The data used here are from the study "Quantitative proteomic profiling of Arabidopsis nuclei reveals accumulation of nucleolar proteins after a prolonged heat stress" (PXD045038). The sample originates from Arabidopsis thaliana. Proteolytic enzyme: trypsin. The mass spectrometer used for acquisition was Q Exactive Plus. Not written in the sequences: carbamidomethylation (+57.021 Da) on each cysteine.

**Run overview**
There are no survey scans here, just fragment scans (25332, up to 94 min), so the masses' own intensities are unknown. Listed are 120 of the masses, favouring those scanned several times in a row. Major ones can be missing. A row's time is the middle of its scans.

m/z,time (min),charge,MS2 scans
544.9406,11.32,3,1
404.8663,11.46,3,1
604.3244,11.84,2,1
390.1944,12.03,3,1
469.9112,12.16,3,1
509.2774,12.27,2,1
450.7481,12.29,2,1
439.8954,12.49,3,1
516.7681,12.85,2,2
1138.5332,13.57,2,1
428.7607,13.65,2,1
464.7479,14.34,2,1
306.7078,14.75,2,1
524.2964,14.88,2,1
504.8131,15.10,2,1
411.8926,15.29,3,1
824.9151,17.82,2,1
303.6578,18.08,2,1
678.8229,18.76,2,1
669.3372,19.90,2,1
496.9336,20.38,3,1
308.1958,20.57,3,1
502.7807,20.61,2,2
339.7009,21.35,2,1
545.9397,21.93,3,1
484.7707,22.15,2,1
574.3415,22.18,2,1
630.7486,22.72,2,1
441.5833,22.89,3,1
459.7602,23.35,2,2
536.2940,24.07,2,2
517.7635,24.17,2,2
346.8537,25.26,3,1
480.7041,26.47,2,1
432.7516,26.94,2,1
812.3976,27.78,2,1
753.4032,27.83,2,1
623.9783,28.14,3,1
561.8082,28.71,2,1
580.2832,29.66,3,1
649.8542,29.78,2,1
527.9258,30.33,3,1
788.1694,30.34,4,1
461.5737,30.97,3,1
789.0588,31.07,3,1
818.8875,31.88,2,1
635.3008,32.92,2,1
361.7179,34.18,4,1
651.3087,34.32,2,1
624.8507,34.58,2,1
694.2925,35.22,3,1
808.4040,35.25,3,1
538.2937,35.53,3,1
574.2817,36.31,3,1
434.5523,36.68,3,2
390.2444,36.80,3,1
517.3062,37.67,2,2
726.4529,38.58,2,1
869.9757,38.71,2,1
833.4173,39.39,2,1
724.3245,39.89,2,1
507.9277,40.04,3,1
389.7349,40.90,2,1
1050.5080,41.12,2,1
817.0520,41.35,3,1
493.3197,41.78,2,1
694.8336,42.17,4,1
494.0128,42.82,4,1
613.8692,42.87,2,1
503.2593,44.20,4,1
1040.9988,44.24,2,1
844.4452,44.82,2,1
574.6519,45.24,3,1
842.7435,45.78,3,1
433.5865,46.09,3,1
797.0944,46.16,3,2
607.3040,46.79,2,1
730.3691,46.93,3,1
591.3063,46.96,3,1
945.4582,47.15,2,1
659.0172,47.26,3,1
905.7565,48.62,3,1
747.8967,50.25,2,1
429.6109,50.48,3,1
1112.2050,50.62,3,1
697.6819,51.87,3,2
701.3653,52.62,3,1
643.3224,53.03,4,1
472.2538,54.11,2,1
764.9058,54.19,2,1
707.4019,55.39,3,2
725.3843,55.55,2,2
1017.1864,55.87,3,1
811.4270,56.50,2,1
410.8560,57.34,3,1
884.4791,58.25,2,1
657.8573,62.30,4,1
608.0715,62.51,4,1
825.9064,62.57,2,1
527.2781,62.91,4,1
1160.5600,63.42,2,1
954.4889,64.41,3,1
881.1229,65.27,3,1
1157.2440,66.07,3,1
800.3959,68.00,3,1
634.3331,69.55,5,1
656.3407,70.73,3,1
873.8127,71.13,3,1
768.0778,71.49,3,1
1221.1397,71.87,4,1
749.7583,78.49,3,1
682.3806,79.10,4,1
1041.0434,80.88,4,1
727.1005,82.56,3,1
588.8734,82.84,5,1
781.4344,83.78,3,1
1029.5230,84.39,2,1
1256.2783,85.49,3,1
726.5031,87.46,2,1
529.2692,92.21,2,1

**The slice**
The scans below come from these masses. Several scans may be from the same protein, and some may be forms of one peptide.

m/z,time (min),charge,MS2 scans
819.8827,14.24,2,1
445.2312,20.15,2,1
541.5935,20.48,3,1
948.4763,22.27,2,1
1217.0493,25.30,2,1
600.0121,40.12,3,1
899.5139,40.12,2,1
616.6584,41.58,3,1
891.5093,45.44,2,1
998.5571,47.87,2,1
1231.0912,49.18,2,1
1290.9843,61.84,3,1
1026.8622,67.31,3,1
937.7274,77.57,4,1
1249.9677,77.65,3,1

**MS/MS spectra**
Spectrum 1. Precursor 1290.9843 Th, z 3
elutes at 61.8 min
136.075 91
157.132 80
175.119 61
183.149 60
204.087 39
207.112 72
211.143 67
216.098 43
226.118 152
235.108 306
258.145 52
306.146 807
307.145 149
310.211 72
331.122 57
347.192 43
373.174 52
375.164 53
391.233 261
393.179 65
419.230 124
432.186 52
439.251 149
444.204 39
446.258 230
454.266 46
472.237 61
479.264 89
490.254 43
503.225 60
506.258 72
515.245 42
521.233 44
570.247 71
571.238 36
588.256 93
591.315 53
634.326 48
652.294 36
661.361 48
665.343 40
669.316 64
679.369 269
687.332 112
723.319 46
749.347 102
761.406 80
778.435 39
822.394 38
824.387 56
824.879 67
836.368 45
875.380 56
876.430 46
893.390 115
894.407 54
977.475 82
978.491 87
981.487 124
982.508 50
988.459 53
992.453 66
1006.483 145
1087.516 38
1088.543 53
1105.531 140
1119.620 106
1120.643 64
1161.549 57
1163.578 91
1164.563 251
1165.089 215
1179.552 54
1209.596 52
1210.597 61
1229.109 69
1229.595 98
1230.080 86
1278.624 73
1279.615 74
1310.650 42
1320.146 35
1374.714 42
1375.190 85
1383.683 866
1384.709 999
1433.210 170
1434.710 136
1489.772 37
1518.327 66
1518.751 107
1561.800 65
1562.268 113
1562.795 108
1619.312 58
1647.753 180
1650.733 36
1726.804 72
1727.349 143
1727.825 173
Matches:
- YAAISQDSGLVPIVEPEILLDGEHDIDRTYDVAEK - near certain
Source protein: Fructose-bisphosphate aldolase 2, chloroplastic (FBA2, Q944G9)
Peak identities: 136.075 is imm. Y, 183.149 is PI-CO internal, 207.112 is a2, 211.143 is PI internal, 216.098 is SQ internal, 235.108 is b2, 258.145 is y2-H2O, 306.146 is b3, 310.211 is LVP internal, 331.122 is SQD internal, 347.192 is y3, 373.174 is DSGL internal, 391.233 is a4, 419.230 is b4, 446.258 is y4, 506.258 is b5, 634.326 is b6, 749.347 is b7, 824.387 is y14²⁺, 836.368 is b8, 875.380 is b9-H2O, 893.390 is b9, 978.491 is a10, 981.487 is y8, 988.459 is b10-H2O, 1006.483 is b10, 1088.543 is b11-NH3, 1105.531 is b11, 1164.563 is y20²⁺, 1209.596 is y10, 1210.597 is y10 isotope, 1229.109 is y21²⁺, 1278.624 is y22²⁺, 1374.714 is y24-H2O²⁺, 1375.190 is y24-NH3²⁺, 1383.683 is y24²⁺, 1433.210 is y25²⁺, 1489.772 is y26²⁺, 1561.800 is y28²⁺, 1619.312 is y29²⁺, 1647.753 is y14

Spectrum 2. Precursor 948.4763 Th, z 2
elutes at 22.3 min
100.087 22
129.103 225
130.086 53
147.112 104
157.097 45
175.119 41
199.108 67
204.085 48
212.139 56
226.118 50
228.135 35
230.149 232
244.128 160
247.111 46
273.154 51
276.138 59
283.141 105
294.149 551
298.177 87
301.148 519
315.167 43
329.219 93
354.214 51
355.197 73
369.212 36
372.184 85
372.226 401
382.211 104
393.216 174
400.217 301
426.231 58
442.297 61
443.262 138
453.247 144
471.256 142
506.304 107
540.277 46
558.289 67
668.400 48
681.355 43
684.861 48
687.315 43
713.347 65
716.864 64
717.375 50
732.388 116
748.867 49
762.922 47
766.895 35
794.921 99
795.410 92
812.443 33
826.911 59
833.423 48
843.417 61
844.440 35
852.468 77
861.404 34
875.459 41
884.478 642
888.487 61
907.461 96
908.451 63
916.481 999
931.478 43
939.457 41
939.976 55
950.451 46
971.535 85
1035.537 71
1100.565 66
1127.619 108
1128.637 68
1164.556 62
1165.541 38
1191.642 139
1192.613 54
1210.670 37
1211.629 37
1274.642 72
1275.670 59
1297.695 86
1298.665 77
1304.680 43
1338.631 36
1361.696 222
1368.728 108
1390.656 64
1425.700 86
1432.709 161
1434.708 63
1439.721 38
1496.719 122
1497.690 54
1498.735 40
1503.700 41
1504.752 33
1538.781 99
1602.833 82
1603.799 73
Matches:
- SGVGVASM(+31.99)GVMRPELVM(+15.99)K - toss-up
- SGVGVASMGVM(+31.99)RPELVM(+15.99)K - long shot
Localization is not certain.
Source protein: V-type proton ATPase subunit c2 (VHA-c2, P59228) (or a close relative)
Peak identities for the leading candidate: 129.103 is y1-H2O, 130.086 is y1-NH3, 147.112 is y1, 226.118 is b3-H2O, 228.135 is GVA internal, 230.149 is y2-CH4SO, 244.128 is b3, 273.154 is a4, 276.138 is y2-H2O, 283.141 is b4-H2O, 294.149 is y2, 301.148 is b4, 315.167 is GVAS internal, 329.219 is y3-CH4SO, 372.226 is a5, 382.211 is b5-H2O, 393.216 is y3, 400.217 is b5, 443.262 is a6, 453.247 is b6-H2O, 471.256 is b6, 506.304 is y4, 540.277 is b7-H2O, 558.289 is b7, 668.400 is y6-CH4SO, 687.315 is b14-NH3²⁺, 713.347 is y12²⁺, 716.864 is y13-CH4SO²⁺, 732.388 is y6, 748.867 is y13²⁺, 826.911 is y15²⁺, 888.487 is y7, 939.457 is precursor-H2O²⁺, 939.976 is precursor-NH3²⁺, 1164.556 is b12, 1338.631 is y11, 1361.696 is y12-CH4SO, 1390.656 is b14, 1425.700 is y12, 1496.719 is y13, 1503.700 is b15

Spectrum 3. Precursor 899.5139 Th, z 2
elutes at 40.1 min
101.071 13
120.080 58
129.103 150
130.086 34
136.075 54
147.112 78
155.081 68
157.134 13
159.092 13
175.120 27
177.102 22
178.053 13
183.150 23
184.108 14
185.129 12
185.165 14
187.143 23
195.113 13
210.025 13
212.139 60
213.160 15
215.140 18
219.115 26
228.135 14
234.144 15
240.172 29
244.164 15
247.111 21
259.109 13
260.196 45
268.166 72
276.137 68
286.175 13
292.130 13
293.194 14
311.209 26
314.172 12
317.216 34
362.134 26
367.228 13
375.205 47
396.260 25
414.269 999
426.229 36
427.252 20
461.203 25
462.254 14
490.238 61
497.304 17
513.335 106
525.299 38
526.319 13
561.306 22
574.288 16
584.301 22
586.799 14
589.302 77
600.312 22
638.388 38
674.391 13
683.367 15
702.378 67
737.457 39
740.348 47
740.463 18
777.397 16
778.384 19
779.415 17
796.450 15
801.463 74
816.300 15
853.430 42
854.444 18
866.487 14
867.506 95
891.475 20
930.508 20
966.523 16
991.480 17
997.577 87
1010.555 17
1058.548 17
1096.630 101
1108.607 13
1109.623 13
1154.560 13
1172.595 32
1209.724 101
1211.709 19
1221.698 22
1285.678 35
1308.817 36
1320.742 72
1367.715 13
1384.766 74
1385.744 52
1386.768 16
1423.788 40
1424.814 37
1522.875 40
Matches:
- KM(+15.99)VDVLVEQNIVPGIK - near certain
Source protein: Fructose-bisphosphate aldolase 2, chloroplastic (FBA2, Q944G9) (or a close relative)
Peak identities: 101.071 is imm. Q, 129.103 is y1-H2O, 130.086 is y1-NH3, 147.112 is y1, 155.081 is PG internal, 185.165 is VL-CO internal, 212.139 is b2-CH4SO, 213.160 is VL internal, 219.115 is M(+15.99)V-CO internal, 228.135 is NI internal, 247.111 is M(+15.99)V internal, 259.109 is b2-NH3, 260.196 is y2, 268.166 is PGI internal, 276.137 is b2, 311.209 is b3-CH4SO, 314.172 is VDV internal, 317.216 is y3, 362.134 is M(+15.99)VD internal, 375.205 is b3, 396.260 is y4-H2O, 414.269 is y4, 427.252 is VDVL internal, 461.203 is M(+15.99)VDV internal, 490.238 is b4, 513.335 is y5, 525.299 is b5-CH4SO, 561.306 is a5, 586.799 is b10²⁺, 589.302 is b5, 638.388 is b6-CH4SO, 674.391 is a6, 702.378 is b6, 737.457 is b7-CH4SO, 740.463 is y7, 801.463 is b7, 867.506 is precursor-CH4SO²⁺, 930.508 is b8, 997.577 is y9, 1058.548 is b9, 1096.630 is y10, 1172.595 is b10, 1209.724 is y11, 1285.678 is b11, 1320.742 is b12-CH4SO, 1367.715 is b12-NH3, 1384.766 is b12, 1423.788 is y13, 1522.875 is y14

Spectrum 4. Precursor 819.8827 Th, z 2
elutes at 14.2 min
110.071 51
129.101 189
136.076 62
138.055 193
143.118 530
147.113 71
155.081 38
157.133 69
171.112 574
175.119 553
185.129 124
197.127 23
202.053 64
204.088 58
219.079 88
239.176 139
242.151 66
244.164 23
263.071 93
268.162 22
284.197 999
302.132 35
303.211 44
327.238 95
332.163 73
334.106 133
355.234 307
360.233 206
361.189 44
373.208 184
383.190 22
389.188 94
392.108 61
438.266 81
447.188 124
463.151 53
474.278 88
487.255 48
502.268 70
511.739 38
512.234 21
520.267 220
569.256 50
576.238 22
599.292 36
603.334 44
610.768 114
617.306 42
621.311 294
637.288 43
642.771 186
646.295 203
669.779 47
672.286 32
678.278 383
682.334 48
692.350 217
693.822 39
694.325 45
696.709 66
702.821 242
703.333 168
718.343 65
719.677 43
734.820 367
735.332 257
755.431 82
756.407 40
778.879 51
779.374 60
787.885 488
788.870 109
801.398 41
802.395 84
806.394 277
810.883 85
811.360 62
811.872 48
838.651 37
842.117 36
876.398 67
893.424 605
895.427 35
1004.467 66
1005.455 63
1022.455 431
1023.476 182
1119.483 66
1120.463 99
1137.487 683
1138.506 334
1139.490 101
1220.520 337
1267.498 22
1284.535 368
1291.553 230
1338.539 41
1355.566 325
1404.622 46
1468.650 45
Matches:
- GILAM(+15.99)DESNATCGKR - near certain
Source protein: Fructose-bisphosphate aldolase 2, chloroplastic (FBA2, Q944G9)
Peak identities: 143.118 is a2, 157.133 is LA-CO internal, 171.112 is b2, 175.119 is y1, 185.129 is LA internal, 219.079 is AM(+15.99) internal, 263.071 is M(+15.99)D internal, 284.197 is b3, 303.211 is y2, 327.238 is a4, 332.163 is LAM(+15.99) internal, 334.106 is AM(+15.99)D internal, 355.234 is b4, 360.233 is y3, 447.188 is LAM(+15.99)D internal, 463.151 is AM(+15.99)DE internal, 502.268 is b5, 511.739 is y9²⁺, 520.267 is y4, 569.256 is y10²⁺, 599.292 is b6-H2O, 610.768 is y11-CH4SO²⁺, 617.306 is b6, 621.311 is y5, 642.771 is y11²⁺, 669.779 is y12-NH3²⁺, 678.278 is y12²⁺, 692.350 is y6, 734.820 is y13²⁺, 787.885 is precursor-CH4SO²⁺, 806.394 is y7, 810.883 is precursor-H2O²⁺, 811.360 is precursor-NH3²⁺, 876.398 is y8-NH3, 893.424 is y8, 1004.467 is y9-H2O, 1005.455 is y9-NH3, 1022.455 is y9, 1119.483 is b11, 1120.463 is y10-NH3, 1137.487 is y10, 1267.498 is y11-NH3, 1284.535 is y11, 1338.539 is y12-NH3, 1355.566 is y12, 1468.650 is y13

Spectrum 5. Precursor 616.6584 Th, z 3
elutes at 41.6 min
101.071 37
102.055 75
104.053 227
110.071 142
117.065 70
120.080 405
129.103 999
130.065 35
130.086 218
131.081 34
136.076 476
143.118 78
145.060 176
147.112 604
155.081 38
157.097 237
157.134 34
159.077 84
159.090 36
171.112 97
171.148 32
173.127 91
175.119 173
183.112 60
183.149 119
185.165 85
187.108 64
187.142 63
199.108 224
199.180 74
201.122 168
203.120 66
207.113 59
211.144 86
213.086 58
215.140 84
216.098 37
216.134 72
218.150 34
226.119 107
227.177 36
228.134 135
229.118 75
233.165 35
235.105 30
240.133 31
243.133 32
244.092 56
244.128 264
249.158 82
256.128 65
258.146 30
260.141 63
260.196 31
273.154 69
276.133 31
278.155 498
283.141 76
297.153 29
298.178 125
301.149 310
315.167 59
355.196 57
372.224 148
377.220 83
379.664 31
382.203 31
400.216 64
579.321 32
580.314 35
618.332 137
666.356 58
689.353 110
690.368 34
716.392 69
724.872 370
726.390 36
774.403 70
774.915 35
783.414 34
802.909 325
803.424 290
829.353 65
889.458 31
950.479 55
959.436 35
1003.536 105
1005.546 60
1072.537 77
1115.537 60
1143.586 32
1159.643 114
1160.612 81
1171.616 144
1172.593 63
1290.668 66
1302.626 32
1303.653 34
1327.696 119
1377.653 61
Matches:
- SGVGVASMGVMRPELVMK - near certain
Source protein: V-type proton ATPase subunit c2 (VHA-c2, P59228) (or a close relative)
Peak identities: 102.055 is imm. E, 104.053 is imm. M, 117.065 is a2, 129.103 is y1-H2O, 130.086 is y1-NH3, 145.060 is b2, 147.112 is y1, 216.134 is a3, 226.119 is b3-H2O, 228.134 is GVA internal, 240.133 is VAS-H2O internal, 244.128 is b3, 258.146 is VAS internal, 260.141 is y2-H2O, 273.154 is a4, 278.155 is y2, 283.141 is b4-H2O, 301.149 is b4, 315.167 is GVAS internal, 372.224 is a5, 377.220 is y3, 382.203 is b5-H2O, 400.216 is b5, 580.314 is y10²⁺, 689.353 is y12²⁺, 716.392 is y6, 724.872 is y13²⁺, 774.403 is y14²⁺, 802.909 is y15²⁺, 1003.536 is y8, 1115.537 is b12-NH3, 1290.668 is y11

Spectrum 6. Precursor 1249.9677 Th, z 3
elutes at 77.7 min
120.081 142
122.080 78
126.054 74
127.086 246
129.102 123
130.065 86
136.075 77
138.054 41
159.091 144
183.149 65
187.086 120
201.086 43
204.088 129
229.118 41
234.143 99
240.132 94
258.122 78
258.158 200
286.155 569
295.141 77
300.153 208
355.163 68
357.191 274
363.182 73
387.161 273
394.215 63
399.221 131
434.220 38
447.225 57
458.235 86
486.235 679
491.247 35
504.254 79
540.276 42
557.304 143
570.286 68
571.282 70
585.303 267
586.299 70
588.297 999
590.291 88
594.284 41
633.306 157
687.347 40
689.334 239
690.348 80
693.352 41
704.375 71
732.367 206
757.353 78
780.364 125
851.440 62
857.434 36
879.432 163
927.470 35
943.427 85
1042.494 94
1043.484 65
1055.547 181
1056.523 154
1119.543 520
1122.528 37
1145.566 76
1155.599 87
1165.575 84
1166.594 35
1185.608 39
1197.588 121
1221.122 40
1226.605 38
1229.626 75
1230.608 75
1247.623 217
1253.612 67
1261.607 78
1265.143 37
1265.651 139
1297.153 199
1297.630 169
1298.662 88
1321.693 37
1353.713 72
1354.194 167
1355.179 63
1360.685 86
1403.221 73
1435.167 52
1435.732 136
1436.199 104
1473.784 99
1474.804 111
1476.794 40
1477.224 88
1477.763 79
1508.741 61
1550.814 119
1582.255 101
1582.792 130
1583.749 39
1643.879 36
Matches:
- VWAEVFFYLAQNNVM(+15.99)FEGILLKPSM(+15.99)VTPGAESK - near certain
Source protein: Fructose-bisphosphate aldolase 2, chloroplastic (FBA2, Q944G9)
Peak identities: 120.081 is imm. F, 129.102 is y1-H2O, 136.075 is imm. Y, 159.091 is imm. W, 201.086 is AE internal, 229.118 is EV internal, 234.143 is y2, 258.122 is WA internal, 258.158 is a2, 286.155 is b2, 295.141 is FF internal, 300.153 is AEV internal, 357.191 is b3, 363.182 is y3, 387.161 is WAE internal, 434.220 is y4, 458.235 is a4, 486.235 is b4, 491.247 is y5, 557.304 is a5, 570.286 is y6-H2O, 571.282 is y6-NH3, 585.303 is b5, 588.297 is y6, 689.334 is y7, 704.375 is a6, 732.367 is b6, 851.440 is a7, 879.432 is b7, 1042.494 is b8, 1119.543 is y11, 1155.599 is b9, 1197.588 is y22²⁺, 1226.605 is b10, 1229.626 is y12-H2O, 1230.608 is y12-NH3, 1247.623 is y12, 1261.607 is y23²⁺, 1265.143 is y24-CH4SO²⁺, 1297.153 is y24²⁺, 1321.693 is y25-CH4SO²⁺, 1353.713 is y25²⁺, 1355.179 is b23-NH3²⁺, 1360.685 is y13, 1473.784 is y14, 1508.741 is y27²⁺, 1582.255 is y28²⁺, 1582.792 is b13, 1643.879 is y16

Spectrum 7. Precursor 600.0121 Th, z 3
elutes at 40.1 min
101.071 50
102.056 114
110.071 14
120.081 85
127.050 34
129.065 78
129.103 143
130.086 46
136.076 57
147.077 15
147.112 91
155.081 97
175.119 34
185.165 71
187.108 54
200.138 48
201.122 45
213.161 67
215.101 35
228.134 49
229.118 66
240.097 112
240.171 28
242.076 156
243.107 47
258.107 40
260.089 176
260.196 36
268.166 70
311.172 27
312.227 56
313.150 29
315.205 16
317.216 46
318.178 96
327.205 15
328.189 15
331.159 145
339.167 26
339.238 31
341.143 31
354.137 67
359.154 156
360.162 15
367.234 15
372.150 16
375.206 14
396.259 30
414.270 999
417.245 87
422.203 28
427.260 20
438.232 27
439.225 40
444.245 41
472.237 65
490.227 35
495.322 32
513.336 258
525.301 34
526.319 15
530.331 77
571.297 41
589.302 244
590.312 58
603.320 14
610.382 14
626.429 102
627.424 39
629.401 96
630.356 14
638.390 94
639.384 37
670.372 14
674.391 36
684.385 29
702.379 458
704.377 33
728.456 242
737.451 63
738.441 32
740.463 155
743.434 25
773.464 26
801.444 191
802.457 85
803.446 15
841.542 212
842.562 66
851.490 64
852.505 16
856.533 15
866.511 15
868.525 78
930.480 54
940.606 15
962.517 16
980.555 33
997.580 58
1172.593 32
The same neutral mass as scan 3, in a different charge state and at about the same time. The peaks in common include that scan's b10, y1, y2, y3, y4, y5, y7 and y9.
Matches:
- KM(+15.99)VDVLVEQNIVPGIK - near certain
Source protein: Fructose-bisphosphate aldolase 2, chloroplastic (FBA2, Q944G9) (or a close relative)
Peak identities: 101.071 is imm. Q, 102.056 is imm. E, 129.103 is y1-H2O, 130.086 is y1-NH3, 147.112 is y1, 155.081 is PG internal, 185.165 is VL-CO internal, 187.108 is VD-CO internal, 200.138 is NI-CO internal, 201.122 is VE-CO internal, 213.161 is VL internal, 215.101 is VD internal, 228.134 is NI internal, 229.118 is VE internal, 240.097 is EQ-H2O internal, 243.107 is QN internal, 258.107 is EQ internal, 260.196 is y2, 268.166 is PGI internal, 312.227 is VLV internal, 317.216 is y3, 354.137 is EQN-H2O internal, 367.234 is IVPG internal, 372.150 is EQN internal, 375.206 is b3, 396.259 is y4-H2O, 414.270 is y4, 490.227 is b4, 513.336 is y5, 525.301 is b5-CH4SO, 571.297 is b5-H2O, 589.302 is b5, 626.429 is y6, 674.391 is a6, 684.385 is b6-H2O, 702.379 is b6, 737.451 is b7-CH4SO, 740.463 is y7, 801.444 is b7, 851.490 is y8-NH3, 868.525 is y8, 930.480 is b8, 980.555 is y9-NH3, 997.580 is y9, 1172.593 is b10

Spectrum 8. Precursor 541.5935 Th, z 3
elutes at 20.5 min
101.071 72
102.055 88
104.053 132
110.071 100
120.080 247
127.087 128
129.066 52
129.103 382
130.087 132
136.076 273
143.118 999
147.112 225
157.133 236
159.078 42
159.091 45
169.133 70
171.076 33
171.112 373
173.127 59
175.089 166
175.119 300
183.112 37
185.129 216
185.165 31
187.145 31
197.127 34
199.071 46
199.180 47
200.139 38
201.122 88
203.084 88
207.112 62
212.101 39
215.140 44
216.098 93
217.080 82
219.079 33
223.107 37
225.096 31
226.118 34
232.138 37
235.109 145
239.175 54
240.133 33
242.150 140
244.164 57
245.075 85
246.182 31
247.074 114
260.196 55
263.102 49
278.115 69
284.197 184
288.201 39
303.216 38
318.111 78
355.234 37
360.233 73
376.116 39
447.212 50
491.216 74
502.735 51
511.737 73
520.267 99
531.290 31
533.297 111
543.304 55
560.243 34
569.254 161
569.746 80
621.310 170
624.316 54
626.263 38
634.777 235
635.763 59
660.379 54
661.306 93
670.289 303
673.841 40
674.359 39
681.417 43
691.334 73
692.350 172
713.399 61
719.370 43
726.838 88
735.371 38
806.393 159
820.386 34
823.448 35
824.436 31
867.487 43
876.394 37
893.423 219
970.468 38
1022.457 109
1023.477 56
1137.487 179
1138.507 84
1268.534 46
Relative to scan 4, the neutral mass is about 15.99 Da lighter. Recurring here: that scan's y5, y6, y7, y8, y9, y9²⁺, y10 and y10²⁺. Moved by the same mass, divided by the ion's charge: that scan's y11 to 1268.534, y11²⁺ to 634.777, y12²⁺ to 670.289, y13²⁺ to 726.838.
Matches:
- GILAMDESNATCGKR - near certain
Source protein: Fructose-bisphosphate aldolase 2, chloroplastic (FBA2, Q944G9)
Peak identities: 102.055 is imm. E, 104.053 is imm. M, 143.118 is a2, 157.133 is LA-CO internal, 171.112 is b2, 175.089 is AM-CO internal, 175.119 is y1, 185.129 is LA internal, 199.071 is ES-H2O internal, 203.084 is AM internal, 217.080 is ES internal, 219.079 is MD-CO internal, 245.075 is DE internal, 247.074 is MD internal, 284.197 is b3, 303.216 is y2, 318.111 is AMD internal, 355.234 is b4, 360.233 is y3, 376.116 is MDE internal, 447.212 is y8²⁺, 502.735 is y9-H2O²⁺, 511.737 is y9²⁺, 520.267 is y4, 560.243 is y10-H2O²⁺, 569.254 is y10²⁺, 621.310 is y5, 626.263 is y11-NH3²⁺, 634.777 is y11²⁺, 670.289 is y12²⁺, 692.350 is y6, 726.838 is y13²⁺, 806.393 is y7, 876.394 is y8-NH3, 893.423 is y8, 1022.457 is y9, 1137.487 is y10, 1268.534 is y11

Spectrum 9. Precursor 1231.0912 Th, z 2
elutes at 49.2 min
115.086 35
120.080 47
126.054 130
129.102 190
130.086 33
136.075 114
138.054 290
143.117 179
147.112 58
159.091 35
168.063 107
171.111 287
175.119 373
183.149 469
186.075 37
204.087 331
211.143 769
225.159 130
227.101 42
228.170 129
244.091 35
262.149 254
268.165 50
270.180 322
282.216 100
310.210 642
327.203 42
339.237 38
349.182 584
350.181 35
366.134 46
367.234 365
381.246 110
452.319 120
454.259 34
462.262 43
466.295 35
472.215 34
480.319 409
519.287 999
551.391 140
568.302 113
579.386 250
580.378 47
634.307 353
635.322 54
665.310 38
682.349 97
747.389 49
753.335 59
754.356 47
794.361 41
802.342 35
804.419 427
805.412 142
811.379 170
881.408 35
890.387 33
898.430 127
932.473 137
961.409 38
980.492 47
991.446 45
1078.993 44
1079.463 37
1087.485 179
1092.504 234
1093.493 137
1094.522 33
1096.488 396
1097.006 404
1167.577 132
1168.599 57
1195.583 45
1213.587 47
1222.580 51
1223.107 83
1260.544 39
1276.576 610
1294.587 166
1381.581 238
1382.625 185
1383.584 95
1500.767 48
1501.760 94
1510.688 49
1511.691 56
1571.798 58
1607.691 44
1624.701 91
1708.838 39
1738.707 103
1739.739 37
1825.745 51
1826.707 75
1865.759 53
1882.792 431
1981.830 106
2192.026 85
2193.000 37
Matches:
- GLVPLVGSNNESW(+15.99)CQGLDGLSSR - very likely
Source protein: Fructose-bisphosphate aldolase 2, chloroplastic (FBA2, Q944G9)
Peak identities: 143.117 is a2, 159.091 is imm. W, 171.111 is b2, 175.119 is y1, 183.149 is PL-CO internal, 211.143 is PL internal, 244.091 is NE internal, 262.149 is y2, 270.180 is b3, 310.210 is LVP internal, 339.237 is a4, 349.182 is y3, 367.234 is b4, 452.319 is a5, 462.262 is y4, 480.319 is b5, 519.287 is y5, 551.391 is a6, 579.386 is b6, 634.307 is y6, 747.389 is y7, 804.419 is y8, 932.473 is y9, 991.446 is y18²⁺, 1087.485 is y20-H2O²⁺, 1092.504 is y10, 1096.488 is y20²⁺, 1222.580 is precursor-NH3²⁺, 1276.576 is y11-H2O, 1294.587 is y11, 1510.688 is y13, 1511.691 is b14-H2O, 1607.691 is y14-NH3, 1624.701 is y14, 1825.745 is y16, 1865.759 is y17-NH3, 1882.792 is y17, 1981.830 is y18, 2192.026 is y20

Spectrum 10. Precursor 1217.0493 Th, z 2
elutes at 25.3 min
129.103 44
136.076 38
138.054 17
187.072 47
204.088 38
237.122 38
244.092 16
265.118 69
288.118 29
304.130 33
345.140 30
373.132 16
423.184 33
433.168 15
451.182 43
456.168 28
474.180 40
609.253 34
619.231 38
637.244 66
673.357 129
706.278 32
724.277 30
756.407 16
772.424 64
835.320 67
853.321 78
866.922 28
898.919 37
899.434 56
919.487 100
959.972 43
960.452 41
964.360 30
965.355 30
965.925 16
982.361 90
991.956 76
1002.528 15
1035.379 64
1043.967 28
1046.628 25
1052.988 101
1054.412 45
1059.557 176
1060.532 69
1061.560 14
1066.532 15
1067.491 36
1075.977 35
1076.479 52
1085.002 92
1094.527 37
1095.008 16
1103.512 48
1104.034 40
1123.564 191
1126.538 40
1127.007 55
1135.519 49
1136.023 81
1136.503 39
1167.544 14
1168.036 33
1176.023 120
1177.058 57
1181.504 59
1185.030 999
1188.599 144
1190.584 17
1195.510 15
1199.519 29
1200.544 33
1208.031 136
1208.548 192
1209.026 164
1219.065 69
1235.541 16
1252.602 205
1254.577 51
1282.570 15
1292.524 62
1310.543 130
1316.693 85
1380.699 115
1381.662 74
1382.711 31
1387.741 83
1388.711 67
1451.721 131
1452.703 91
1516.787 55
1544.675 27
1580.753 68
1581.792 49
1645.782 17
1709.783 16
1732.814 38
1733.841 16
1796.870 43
Matches:
- YTGEGESEEAKEGM(+15.99)FVK(+42.05)GYTY - very likely
Source protein: Fructose-bisphosphate aldolase 2, chloroplastic (FBA2, Q944G9) (or a close relative)
Peak identities: 136.076 is imm. Y, 187.072 is GE internal, 237.122 is a2, 244.092 is GEG internal, 265.118 is b2, 288.118 is TGE internal, 304.130 is b3-H2O, 345.140 is TGEG internal, 373.132 is GEGE internal, 423.184 is a4, 433.168 is b4-H2O, 451.182 is b4, 609.253 is a6, 619.231 is b6-H2O, 637.244 is b6, 673.357 is y5, 706.278 is b7-H2O, 724.277 is b7, 772.424 is y6, 835.320 is b8-H2O, 853.321 is b8, 866.922 is y15-CH4SO²⁺, 898.919 is y15²⁺, 919.487 is y7, 964.360 is b9-H2O, 965.355 is b9-H2O isotope, 965.925 is b17²⁺, 982.361 is b9, 991.956 is y17²⁺, 1002.528 is y8-CH4SO, 1035.379 is b10-H2O, 1052.988 is y19-CH4SO²⁺, 1059.557 is y9-CH4SO, 1066.532 is y8, 1067.491 is b19-NH3²⁺, 1075.977 is b19²⁺, 1076.479 is y19-NH3²⁺, 1085.002 is y19²⁺, 1103.512 is y20-CH4SO²⁺, 1123.564 is y9, 1127.007 is y20-NH3²⁺, 1135.519 is y20²⁺, 1136.023 is y20²⁺ isotope, 1181.504 is b11, 1188.599 is y10-CH4SO, 1208.031 is precursor-H2O²⁺, 1208.548 is precursor-NH3²⁺, 1235.541 is y10-NH3, 1252.602 is y10, 1292.524 is b12-H2O, 1310.543 is b12, 1316.693 is y11-CH4SO, 1380.699 is y11, 1451.721 is y12, 1580.753 is y13, 1709.783 is y14, 1796.870 is y15

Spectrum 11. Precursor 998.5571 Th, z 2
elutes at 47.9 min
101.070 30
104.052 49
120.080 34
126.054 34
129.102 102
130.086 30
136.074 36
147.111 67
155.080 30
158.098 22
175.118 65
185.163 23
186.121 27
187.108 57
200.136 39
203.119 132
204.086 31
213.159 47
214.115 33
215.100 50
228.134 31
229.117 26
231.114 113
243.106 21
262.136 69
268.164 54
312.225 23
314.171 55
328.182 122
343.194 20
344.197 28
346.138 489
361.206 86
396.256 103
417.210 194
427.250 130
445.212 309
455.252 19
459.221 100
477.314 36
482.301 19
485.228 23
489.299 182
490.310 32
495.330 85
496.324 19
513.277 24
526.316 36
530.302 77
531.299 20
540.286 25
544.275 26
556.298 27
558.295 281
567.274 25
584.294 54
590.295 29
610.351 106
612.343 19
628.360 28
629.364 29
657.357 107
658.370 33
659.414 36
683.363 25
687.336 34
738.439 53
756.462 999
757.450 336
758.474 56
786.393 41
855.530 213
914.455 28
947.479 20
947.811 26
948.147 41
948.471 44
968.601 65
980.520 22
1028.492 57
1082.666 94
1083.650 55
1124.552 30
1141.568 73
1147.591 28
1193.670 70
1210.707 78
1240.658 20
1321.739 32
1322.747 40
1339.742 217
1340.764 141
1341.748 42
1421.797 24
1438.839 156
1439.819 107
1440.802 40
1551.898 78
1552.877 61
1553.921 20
Matches:
- MVDVLVEQNIVPGIKVDK - near certain
Source protein: Fructose-bisphosphate aldolase 2, chloroplastic (FBA2, Q944G9) (or a close relative)
Peak identities: 101.070 is imm. Q, 104.052 is imm. M, 129.102 is y1-H2O, 130.086 is y1-NH3, 147.111 is y1, 155.080 is PG internal, 185.163 is VL-CO internal, 187.108 is VD-CO internal, 200.136 is NI-CO internal, 203.119 is a2, 213.159 is VL internal, 215.100 is VD internal, 228.134 is NI internal, 229.117 is VE internal, 231.114 is b2, 243.106 is QN internal, 262.136 is y2, 268.164 is PGI internal, 312.225 is VLV internal, 314.171 is VDV internal, 328.182 is DVL internal, 343.194 is y3-H2O, 346.138 is b3, 361.206 is y3, 396.256 is PGIK internal, 417.210 is a4, 427.250 is VDVL internal, 445.212 is b4, 485.228 is EQNI internal, 489.299 is y4, 540.286 is b5-H2O, 558.295 is b5, 610.351 is PGIKVD internal, 629.364 is a6, 657.357 is b6, 659.414 is y6, 738.439 is y7-H2O, 756.462 is y7, 786.393 is b7, 855.530 is y8, 914.455 is b8, 968.601 is y9, 1028.492 is b9, 1082.666 is y10, 1124.552 is b10-NH3, 1141.568 is b10, 1193.670 is y11-NH3, 1210.707 is y11, 1240.658 is b11, 1321.739 is y12-H2O, 1322.747 is y12-NH3, 1339.742 is y12, 1421.797 is y13-NH3, 1438.839 is y13, 1551.898 is y14

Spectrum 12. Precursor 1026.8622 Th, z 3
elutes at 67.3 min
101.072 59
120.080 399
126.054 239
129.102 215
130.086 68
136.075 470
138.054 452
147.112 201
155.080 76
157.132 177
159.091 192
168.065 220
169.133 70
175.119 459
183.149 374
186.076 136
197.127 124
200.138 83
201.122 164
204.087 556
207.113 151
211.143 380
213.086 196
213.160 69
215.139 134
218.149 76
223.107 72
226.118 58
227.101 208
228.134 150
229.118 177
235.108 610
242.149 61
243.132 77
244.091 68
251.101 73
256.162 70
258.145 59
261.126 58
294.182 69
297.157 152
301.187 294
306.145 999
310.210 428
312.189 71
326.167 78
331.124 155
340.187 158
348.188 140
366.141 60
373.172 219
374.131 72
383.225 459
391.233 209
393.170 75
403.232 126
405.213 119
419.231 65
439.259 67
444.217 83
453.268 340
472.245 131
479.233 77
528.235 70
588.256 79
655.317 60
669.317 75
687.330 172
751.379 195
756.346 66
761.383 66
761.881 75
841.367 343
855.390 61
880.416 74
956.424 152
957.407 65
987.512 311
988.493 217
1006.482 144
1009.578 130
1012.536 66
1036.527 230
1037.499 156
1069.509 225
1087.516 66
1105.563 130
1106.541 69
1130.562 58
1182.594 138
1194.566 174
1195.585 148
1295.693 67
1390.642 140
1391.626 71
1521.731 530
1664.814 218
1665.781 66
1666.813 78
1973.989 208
Against scan 1, this peptide measures about 792.37 Da lighter. Shared peaks include that scan's b2, b3, b4 and b10. Shifted by that mass, divided by the ion's charge: scan 1's y24²⁺ to 987.512 (y17²⁺ here).
Matches:
- YAAISQDSGLVPIVE(+14.02)PEILLDGEHDIDR - very likely
Source protein: Fructose-bisphosphate aldolase 2, chloroplastic (FBA2, Q944G9)
Peak identities: 101.072 is imm. Q, 136.075 is imm. Y, 175.119 is y1, 207.113 is a2, 235.108 is b2, 258.145 is SGL internal, 306.145 is b3, 310.210 is LVP internal, 331.124 is SQD internal, 340.187 is VE(+14.02)P internal, 373.172 is DSGL internal, 391.233 is a4, 403.232 is y3, 419.231 is b4, 453.268 is PIVE(+14.02) internal, 655.317 is y5, 761.383 is y13²⁺, 761.881 is y13²⁺ isotope, 841.367 is y7, 956.424 is y8, 987.512 is y17²⁺, 988.493 is b10-H2O, 1006.482 is b10, 1069.509 is y9, 1105.563 is b11, 1182.594 is y10, 1521.731 is y13, 1664.814 is y14, 1973.989 is y17

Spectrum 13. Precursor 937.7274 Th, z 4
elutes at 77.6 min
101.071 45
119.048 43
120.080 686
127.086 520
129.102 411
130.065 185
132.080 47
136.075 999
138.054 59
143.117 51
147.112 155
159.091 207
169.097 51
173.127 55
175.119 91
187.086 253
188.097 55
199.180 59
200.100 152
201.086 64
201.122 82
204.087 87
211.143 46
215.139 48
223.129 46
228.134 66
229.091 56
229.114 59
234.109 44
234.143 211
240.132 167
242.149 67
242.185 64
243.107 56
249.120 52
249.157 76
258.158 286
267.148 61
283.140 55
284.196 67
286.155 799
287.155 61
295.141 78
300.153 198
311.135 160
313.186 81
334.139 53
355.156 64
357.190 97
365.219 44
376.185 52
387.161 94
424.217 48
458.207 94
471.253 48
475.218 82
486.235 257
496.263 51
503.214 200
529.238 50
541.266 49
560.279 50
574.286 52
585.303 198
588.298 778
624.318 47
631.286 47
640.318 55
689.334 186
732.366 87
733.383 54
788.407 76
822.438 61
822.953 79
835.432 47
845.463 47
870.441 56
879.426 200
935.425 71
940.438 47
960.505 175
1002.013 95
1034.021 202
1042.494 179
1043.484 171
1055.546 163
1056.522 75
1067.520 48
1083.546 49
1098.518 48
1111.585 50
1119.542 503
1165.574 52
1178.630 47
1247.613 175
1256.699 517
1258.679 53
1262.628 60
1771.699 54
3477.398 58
The same neutral mass as scan 6, at another charge and at about the same time. Shared peaks include that scan's b6, b7, b8, y2, y6, y7, y11 and y12.
Matches:
- VWAEVFFYLAQNNVM(+15.99)FEGILLKPSM(+15.99)VTPGAESK - near certain
Source protein: Fructose-bisphosphate aldolase 2, chloroplastic (FBA2, Q944G9)
Peak identities: 101.071 is imm. Q, 120.080 is imm. F, 129.102 is y1-H2O, 136.075 is imm. Y, 147.112 is y1, 159.091 is imm. W, 173.127 is VT-CO internal, 200.100 is AQ internal, 201.086 is AE internal, 201.122 is VT internal, 229.091 is NN internal, 234.143 is y2, 242.185 is LK internal, 243.107 is QN internal, 258.158 is a2, 267.148 is FF-CO internal, 283.140 is FY-CO internal, 284.196 is GIL internal, 286.155 is b2, 295.141 is FF internal, 300.153 is AEV internal, 311.135 is FY internal, 313.186 is LAQ internal, 334.139 is FEG internal, 355.156 is PGAE internal, 357.190 is b3, 376.185 is EVF internal, 387.161 is WAE internal, 424.217 is FYL internal, 458.207 is FFY internal, 486.235 is b4, 560.279 is y11²⁺, 585.303 is b5, 588.298 is y6, 624.318 is y12²⁺, 689.334 is y7, 732.366 is b6, 788.407 is y8, 822.438 is y16²⁺, 879.426 is b7, 960.505 is y18²⁺, 1034.021 is y19²⁺, 1042.494 is b8, 1083.546 is y20²⁺, 1119.542 is y11, 1247.613 is y12

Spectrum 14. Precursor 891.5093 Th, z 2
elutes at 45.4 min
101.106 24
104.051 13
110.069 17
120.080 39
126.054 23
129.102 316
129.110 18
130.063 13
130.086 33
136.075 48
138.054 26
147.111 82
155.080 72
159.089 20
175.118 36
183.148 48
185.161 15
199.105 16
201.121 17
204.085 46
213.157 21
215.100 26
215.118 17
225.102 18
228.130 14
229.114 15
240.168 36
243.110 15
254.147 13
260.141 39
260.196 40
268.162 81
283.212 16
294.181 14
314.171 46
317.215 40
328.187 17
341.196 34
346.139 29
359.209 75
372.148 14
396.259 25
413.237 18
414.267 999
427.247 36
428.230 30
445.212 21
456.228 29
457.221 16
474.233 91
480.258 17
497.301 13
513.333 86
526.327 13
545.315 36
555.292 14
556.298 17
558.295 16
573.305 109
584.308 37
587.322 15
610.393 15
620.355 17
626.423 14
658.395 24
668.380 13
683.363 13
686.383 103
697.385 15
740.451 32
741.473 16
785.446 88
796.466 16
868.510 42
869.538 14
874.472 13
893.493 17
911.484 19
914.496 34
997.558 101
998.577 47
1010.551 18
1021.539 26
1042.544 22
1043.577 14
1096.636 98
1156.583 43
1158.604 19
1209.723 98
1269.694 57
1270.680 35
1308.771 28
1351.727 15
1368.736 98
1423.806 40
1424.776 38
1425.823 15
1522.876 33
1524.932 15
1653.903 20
Relative to scan 3, this peptide measures about 16.01 Da lighter. Shared peaks include scan 3's y4, y5, y7, y9, y10, y11, y13 and y14. Shifted by that mass: scan 3's b4 to 474.233, b5 to 573.305, b6 to 686.383, b7 to 785.446, b8 to 914.496.
Matches:
- KMVDVLVEQNIVPGIK - near certain
Source protein: Fructose-bisphosphate aldolase 2, chloroplastic (FBA2, Q944G9) (or a close relative)
Peak identities: 101.106 is a1, 104.051 is imm. M, 129.102 is y1-H2O, 130.086 is y1-NH3, 147.111 is y1, 155.080 is PG internal, 185.161 is VL-CO internal, 201.121 is VE-CO internal, 213.157 is VL internal, 215.100 is VD internal, 228.130 is NI internal, 229.114 is VE internal, 243.110 is b2-NH3, 254.147 is VPG internal, 260.141 is b2, 260.196 is y2, 268.162 is PGI internal, 317.215 is y3, 341.196 is b3-H2O, 346.139 is MVD internal, 359.209 is b3, 372.148 is EQN internal, 396.259 is y4-H2O, 414.267 is y4, 427.247 is VDVL internal, 456.228 is b4-H2O, 474.233 is b4, 513.333 is y5, 555.292 is b5-H2O, 573.305 is b5, 626.423 is y6, 668.380 is b6-H2O, 686.383 is b6, 740.451 is y7, 785.446 is b7, 868.510 is y8, 914.496 is b8, 997.558 is y9, 1042.544 is b9, 1096.636 is y10, 1156.583 is b10, 1209.723 is y11, 1269.694 is b11, 1308.771 is y12, 1351.727 is b12-NH3, 1368.736 is b12, 1423.806 is y13, 1522.876 is y14, 1653.903 is y15

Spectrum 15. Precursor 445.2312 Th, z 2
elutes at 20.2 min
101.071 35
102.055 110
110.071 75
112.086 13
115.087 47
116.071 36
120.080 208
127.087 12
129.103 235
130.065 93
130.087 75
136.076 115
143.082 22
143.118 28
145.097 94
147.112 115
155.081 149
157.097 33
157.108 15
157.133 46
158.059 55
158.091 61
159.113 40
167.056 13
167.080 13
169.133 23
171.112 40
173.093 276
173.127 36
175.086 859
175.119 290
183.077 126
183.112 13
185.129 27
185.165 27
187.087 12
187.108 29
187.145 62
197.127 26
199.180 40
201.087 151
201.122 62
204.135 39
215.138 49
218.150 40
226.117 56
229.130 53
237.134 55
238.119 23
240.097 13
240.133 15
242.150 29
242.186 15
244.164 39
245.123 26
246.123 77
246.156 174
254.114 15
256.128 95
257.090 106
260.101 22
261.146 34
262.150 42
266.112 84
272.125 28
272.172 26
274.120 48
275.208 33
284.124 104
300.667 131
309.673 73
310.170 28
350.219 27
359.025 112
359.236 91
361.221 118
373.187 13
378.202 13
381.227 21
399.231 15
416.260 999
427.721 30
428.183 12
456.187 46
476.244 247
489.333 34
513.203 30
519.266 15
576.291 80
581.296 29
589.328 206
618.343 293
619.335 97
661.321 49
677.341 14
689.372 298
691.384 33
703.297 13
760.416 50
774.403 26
Matches:
- EAAW(+15.99)GLAR - very likely
Source protein: Fructose-bisphosphate aldolase 2, chloroplastic (FBA2, Q944G9) (or a close relative)
Peak identities: 102.055 is a1, 112.086 is imm. R-NH3, 157.108 is y1-H2O, 158.091 is y1-NH3, 173.093 is a2, 175.119 is y1, 183.077 is b2-H2O, 201.087 is b2, 229.130 is y2-NH3, 242.150 is GLA internal, 246.156 is y2, 254.114 is b3-H2O, 272.125 is b3, 309.673 is y5²⁺, 359.236 is y3, 373.187 is W(+15.99)GL internal, 399.231 is y4-NH3, 416.260 is y4, 456.187 is b4-H2O, 513.203 is b5-H2O, 618.343 is y5, 689.372 is y6, 760.416 is y7

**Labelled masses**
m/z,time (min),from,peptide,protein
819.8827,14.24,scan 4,GILAM(+15.99)DESNATCGKR,FBA2
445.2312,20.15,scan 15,EAAW(+15.99)GLAR,FBA2 (or a close relative)
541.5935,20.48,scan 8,GILAMDESNATCGKR,FBA2
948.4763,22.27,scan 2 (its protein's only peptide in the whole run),SGVGVASM(+31.99)GVMRPELVM(+15.99)K (site uncertain),VHA-c2 (or a close relative) (rests on one peptide)
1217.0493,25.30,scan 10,YTGEGESEEAKEGM(+15.99)FVK(+42.05)GYTY,FBA2 (or a close relative)
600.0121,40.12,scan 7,KM(+15.99)VDVLVEQNIVPGIK,FBA2 (or a close relative)
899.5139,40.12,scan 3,KM(+15.99)VDVLVEQNIVPGIK,FBA2 (or a close relative)
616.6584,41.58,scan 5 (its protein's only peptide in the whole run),SGVGVASMGVMRPELVMK,VHA-c2 (or a close relative) (rests on one peptide)
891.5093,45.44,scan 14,KMVDVLVEQNIVPGIK,FBA2 (or a close relative)
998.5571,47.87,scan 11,MVDVLVEQNIVPGIKVDK,FBA2 (or a close relative)
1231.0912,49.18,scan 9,GLVPLVGSNNESW(+15.99)CQGLDGLSSR,FBA2
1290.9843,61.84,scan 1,YAAISQDSGLVPIVEPEILLDGEHDIDRTYDVAEK,FBA2
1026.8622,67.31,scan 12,YAAISQDSGLVPIVE(+14.02)PEILLDGEHDIDR,FBA2
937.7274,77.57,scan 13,VWAEVFFYLAQNNVM(+15.99)FEGILLKPSM(+15.99)VTPGAESK,FBA2
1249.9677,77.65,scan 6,VWAEVFFYLAQNNVM(+15.99)FEGILLKPSM(+15.99)VTPGAESK,FBA2

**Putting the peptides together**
- Scans 1, 3, 4, 6, 7, 8, 9, 10, 11, 12, 13, 14 and 15: 9 peptides of Fructose-bisphosphate aldolase 2, chloroplastic (FBA2, Q944G9). These scans cover residues 68-82, 131-172, 203-278 and 378-398 of its 398 residues. 4 of the peptides could also come from a close relative.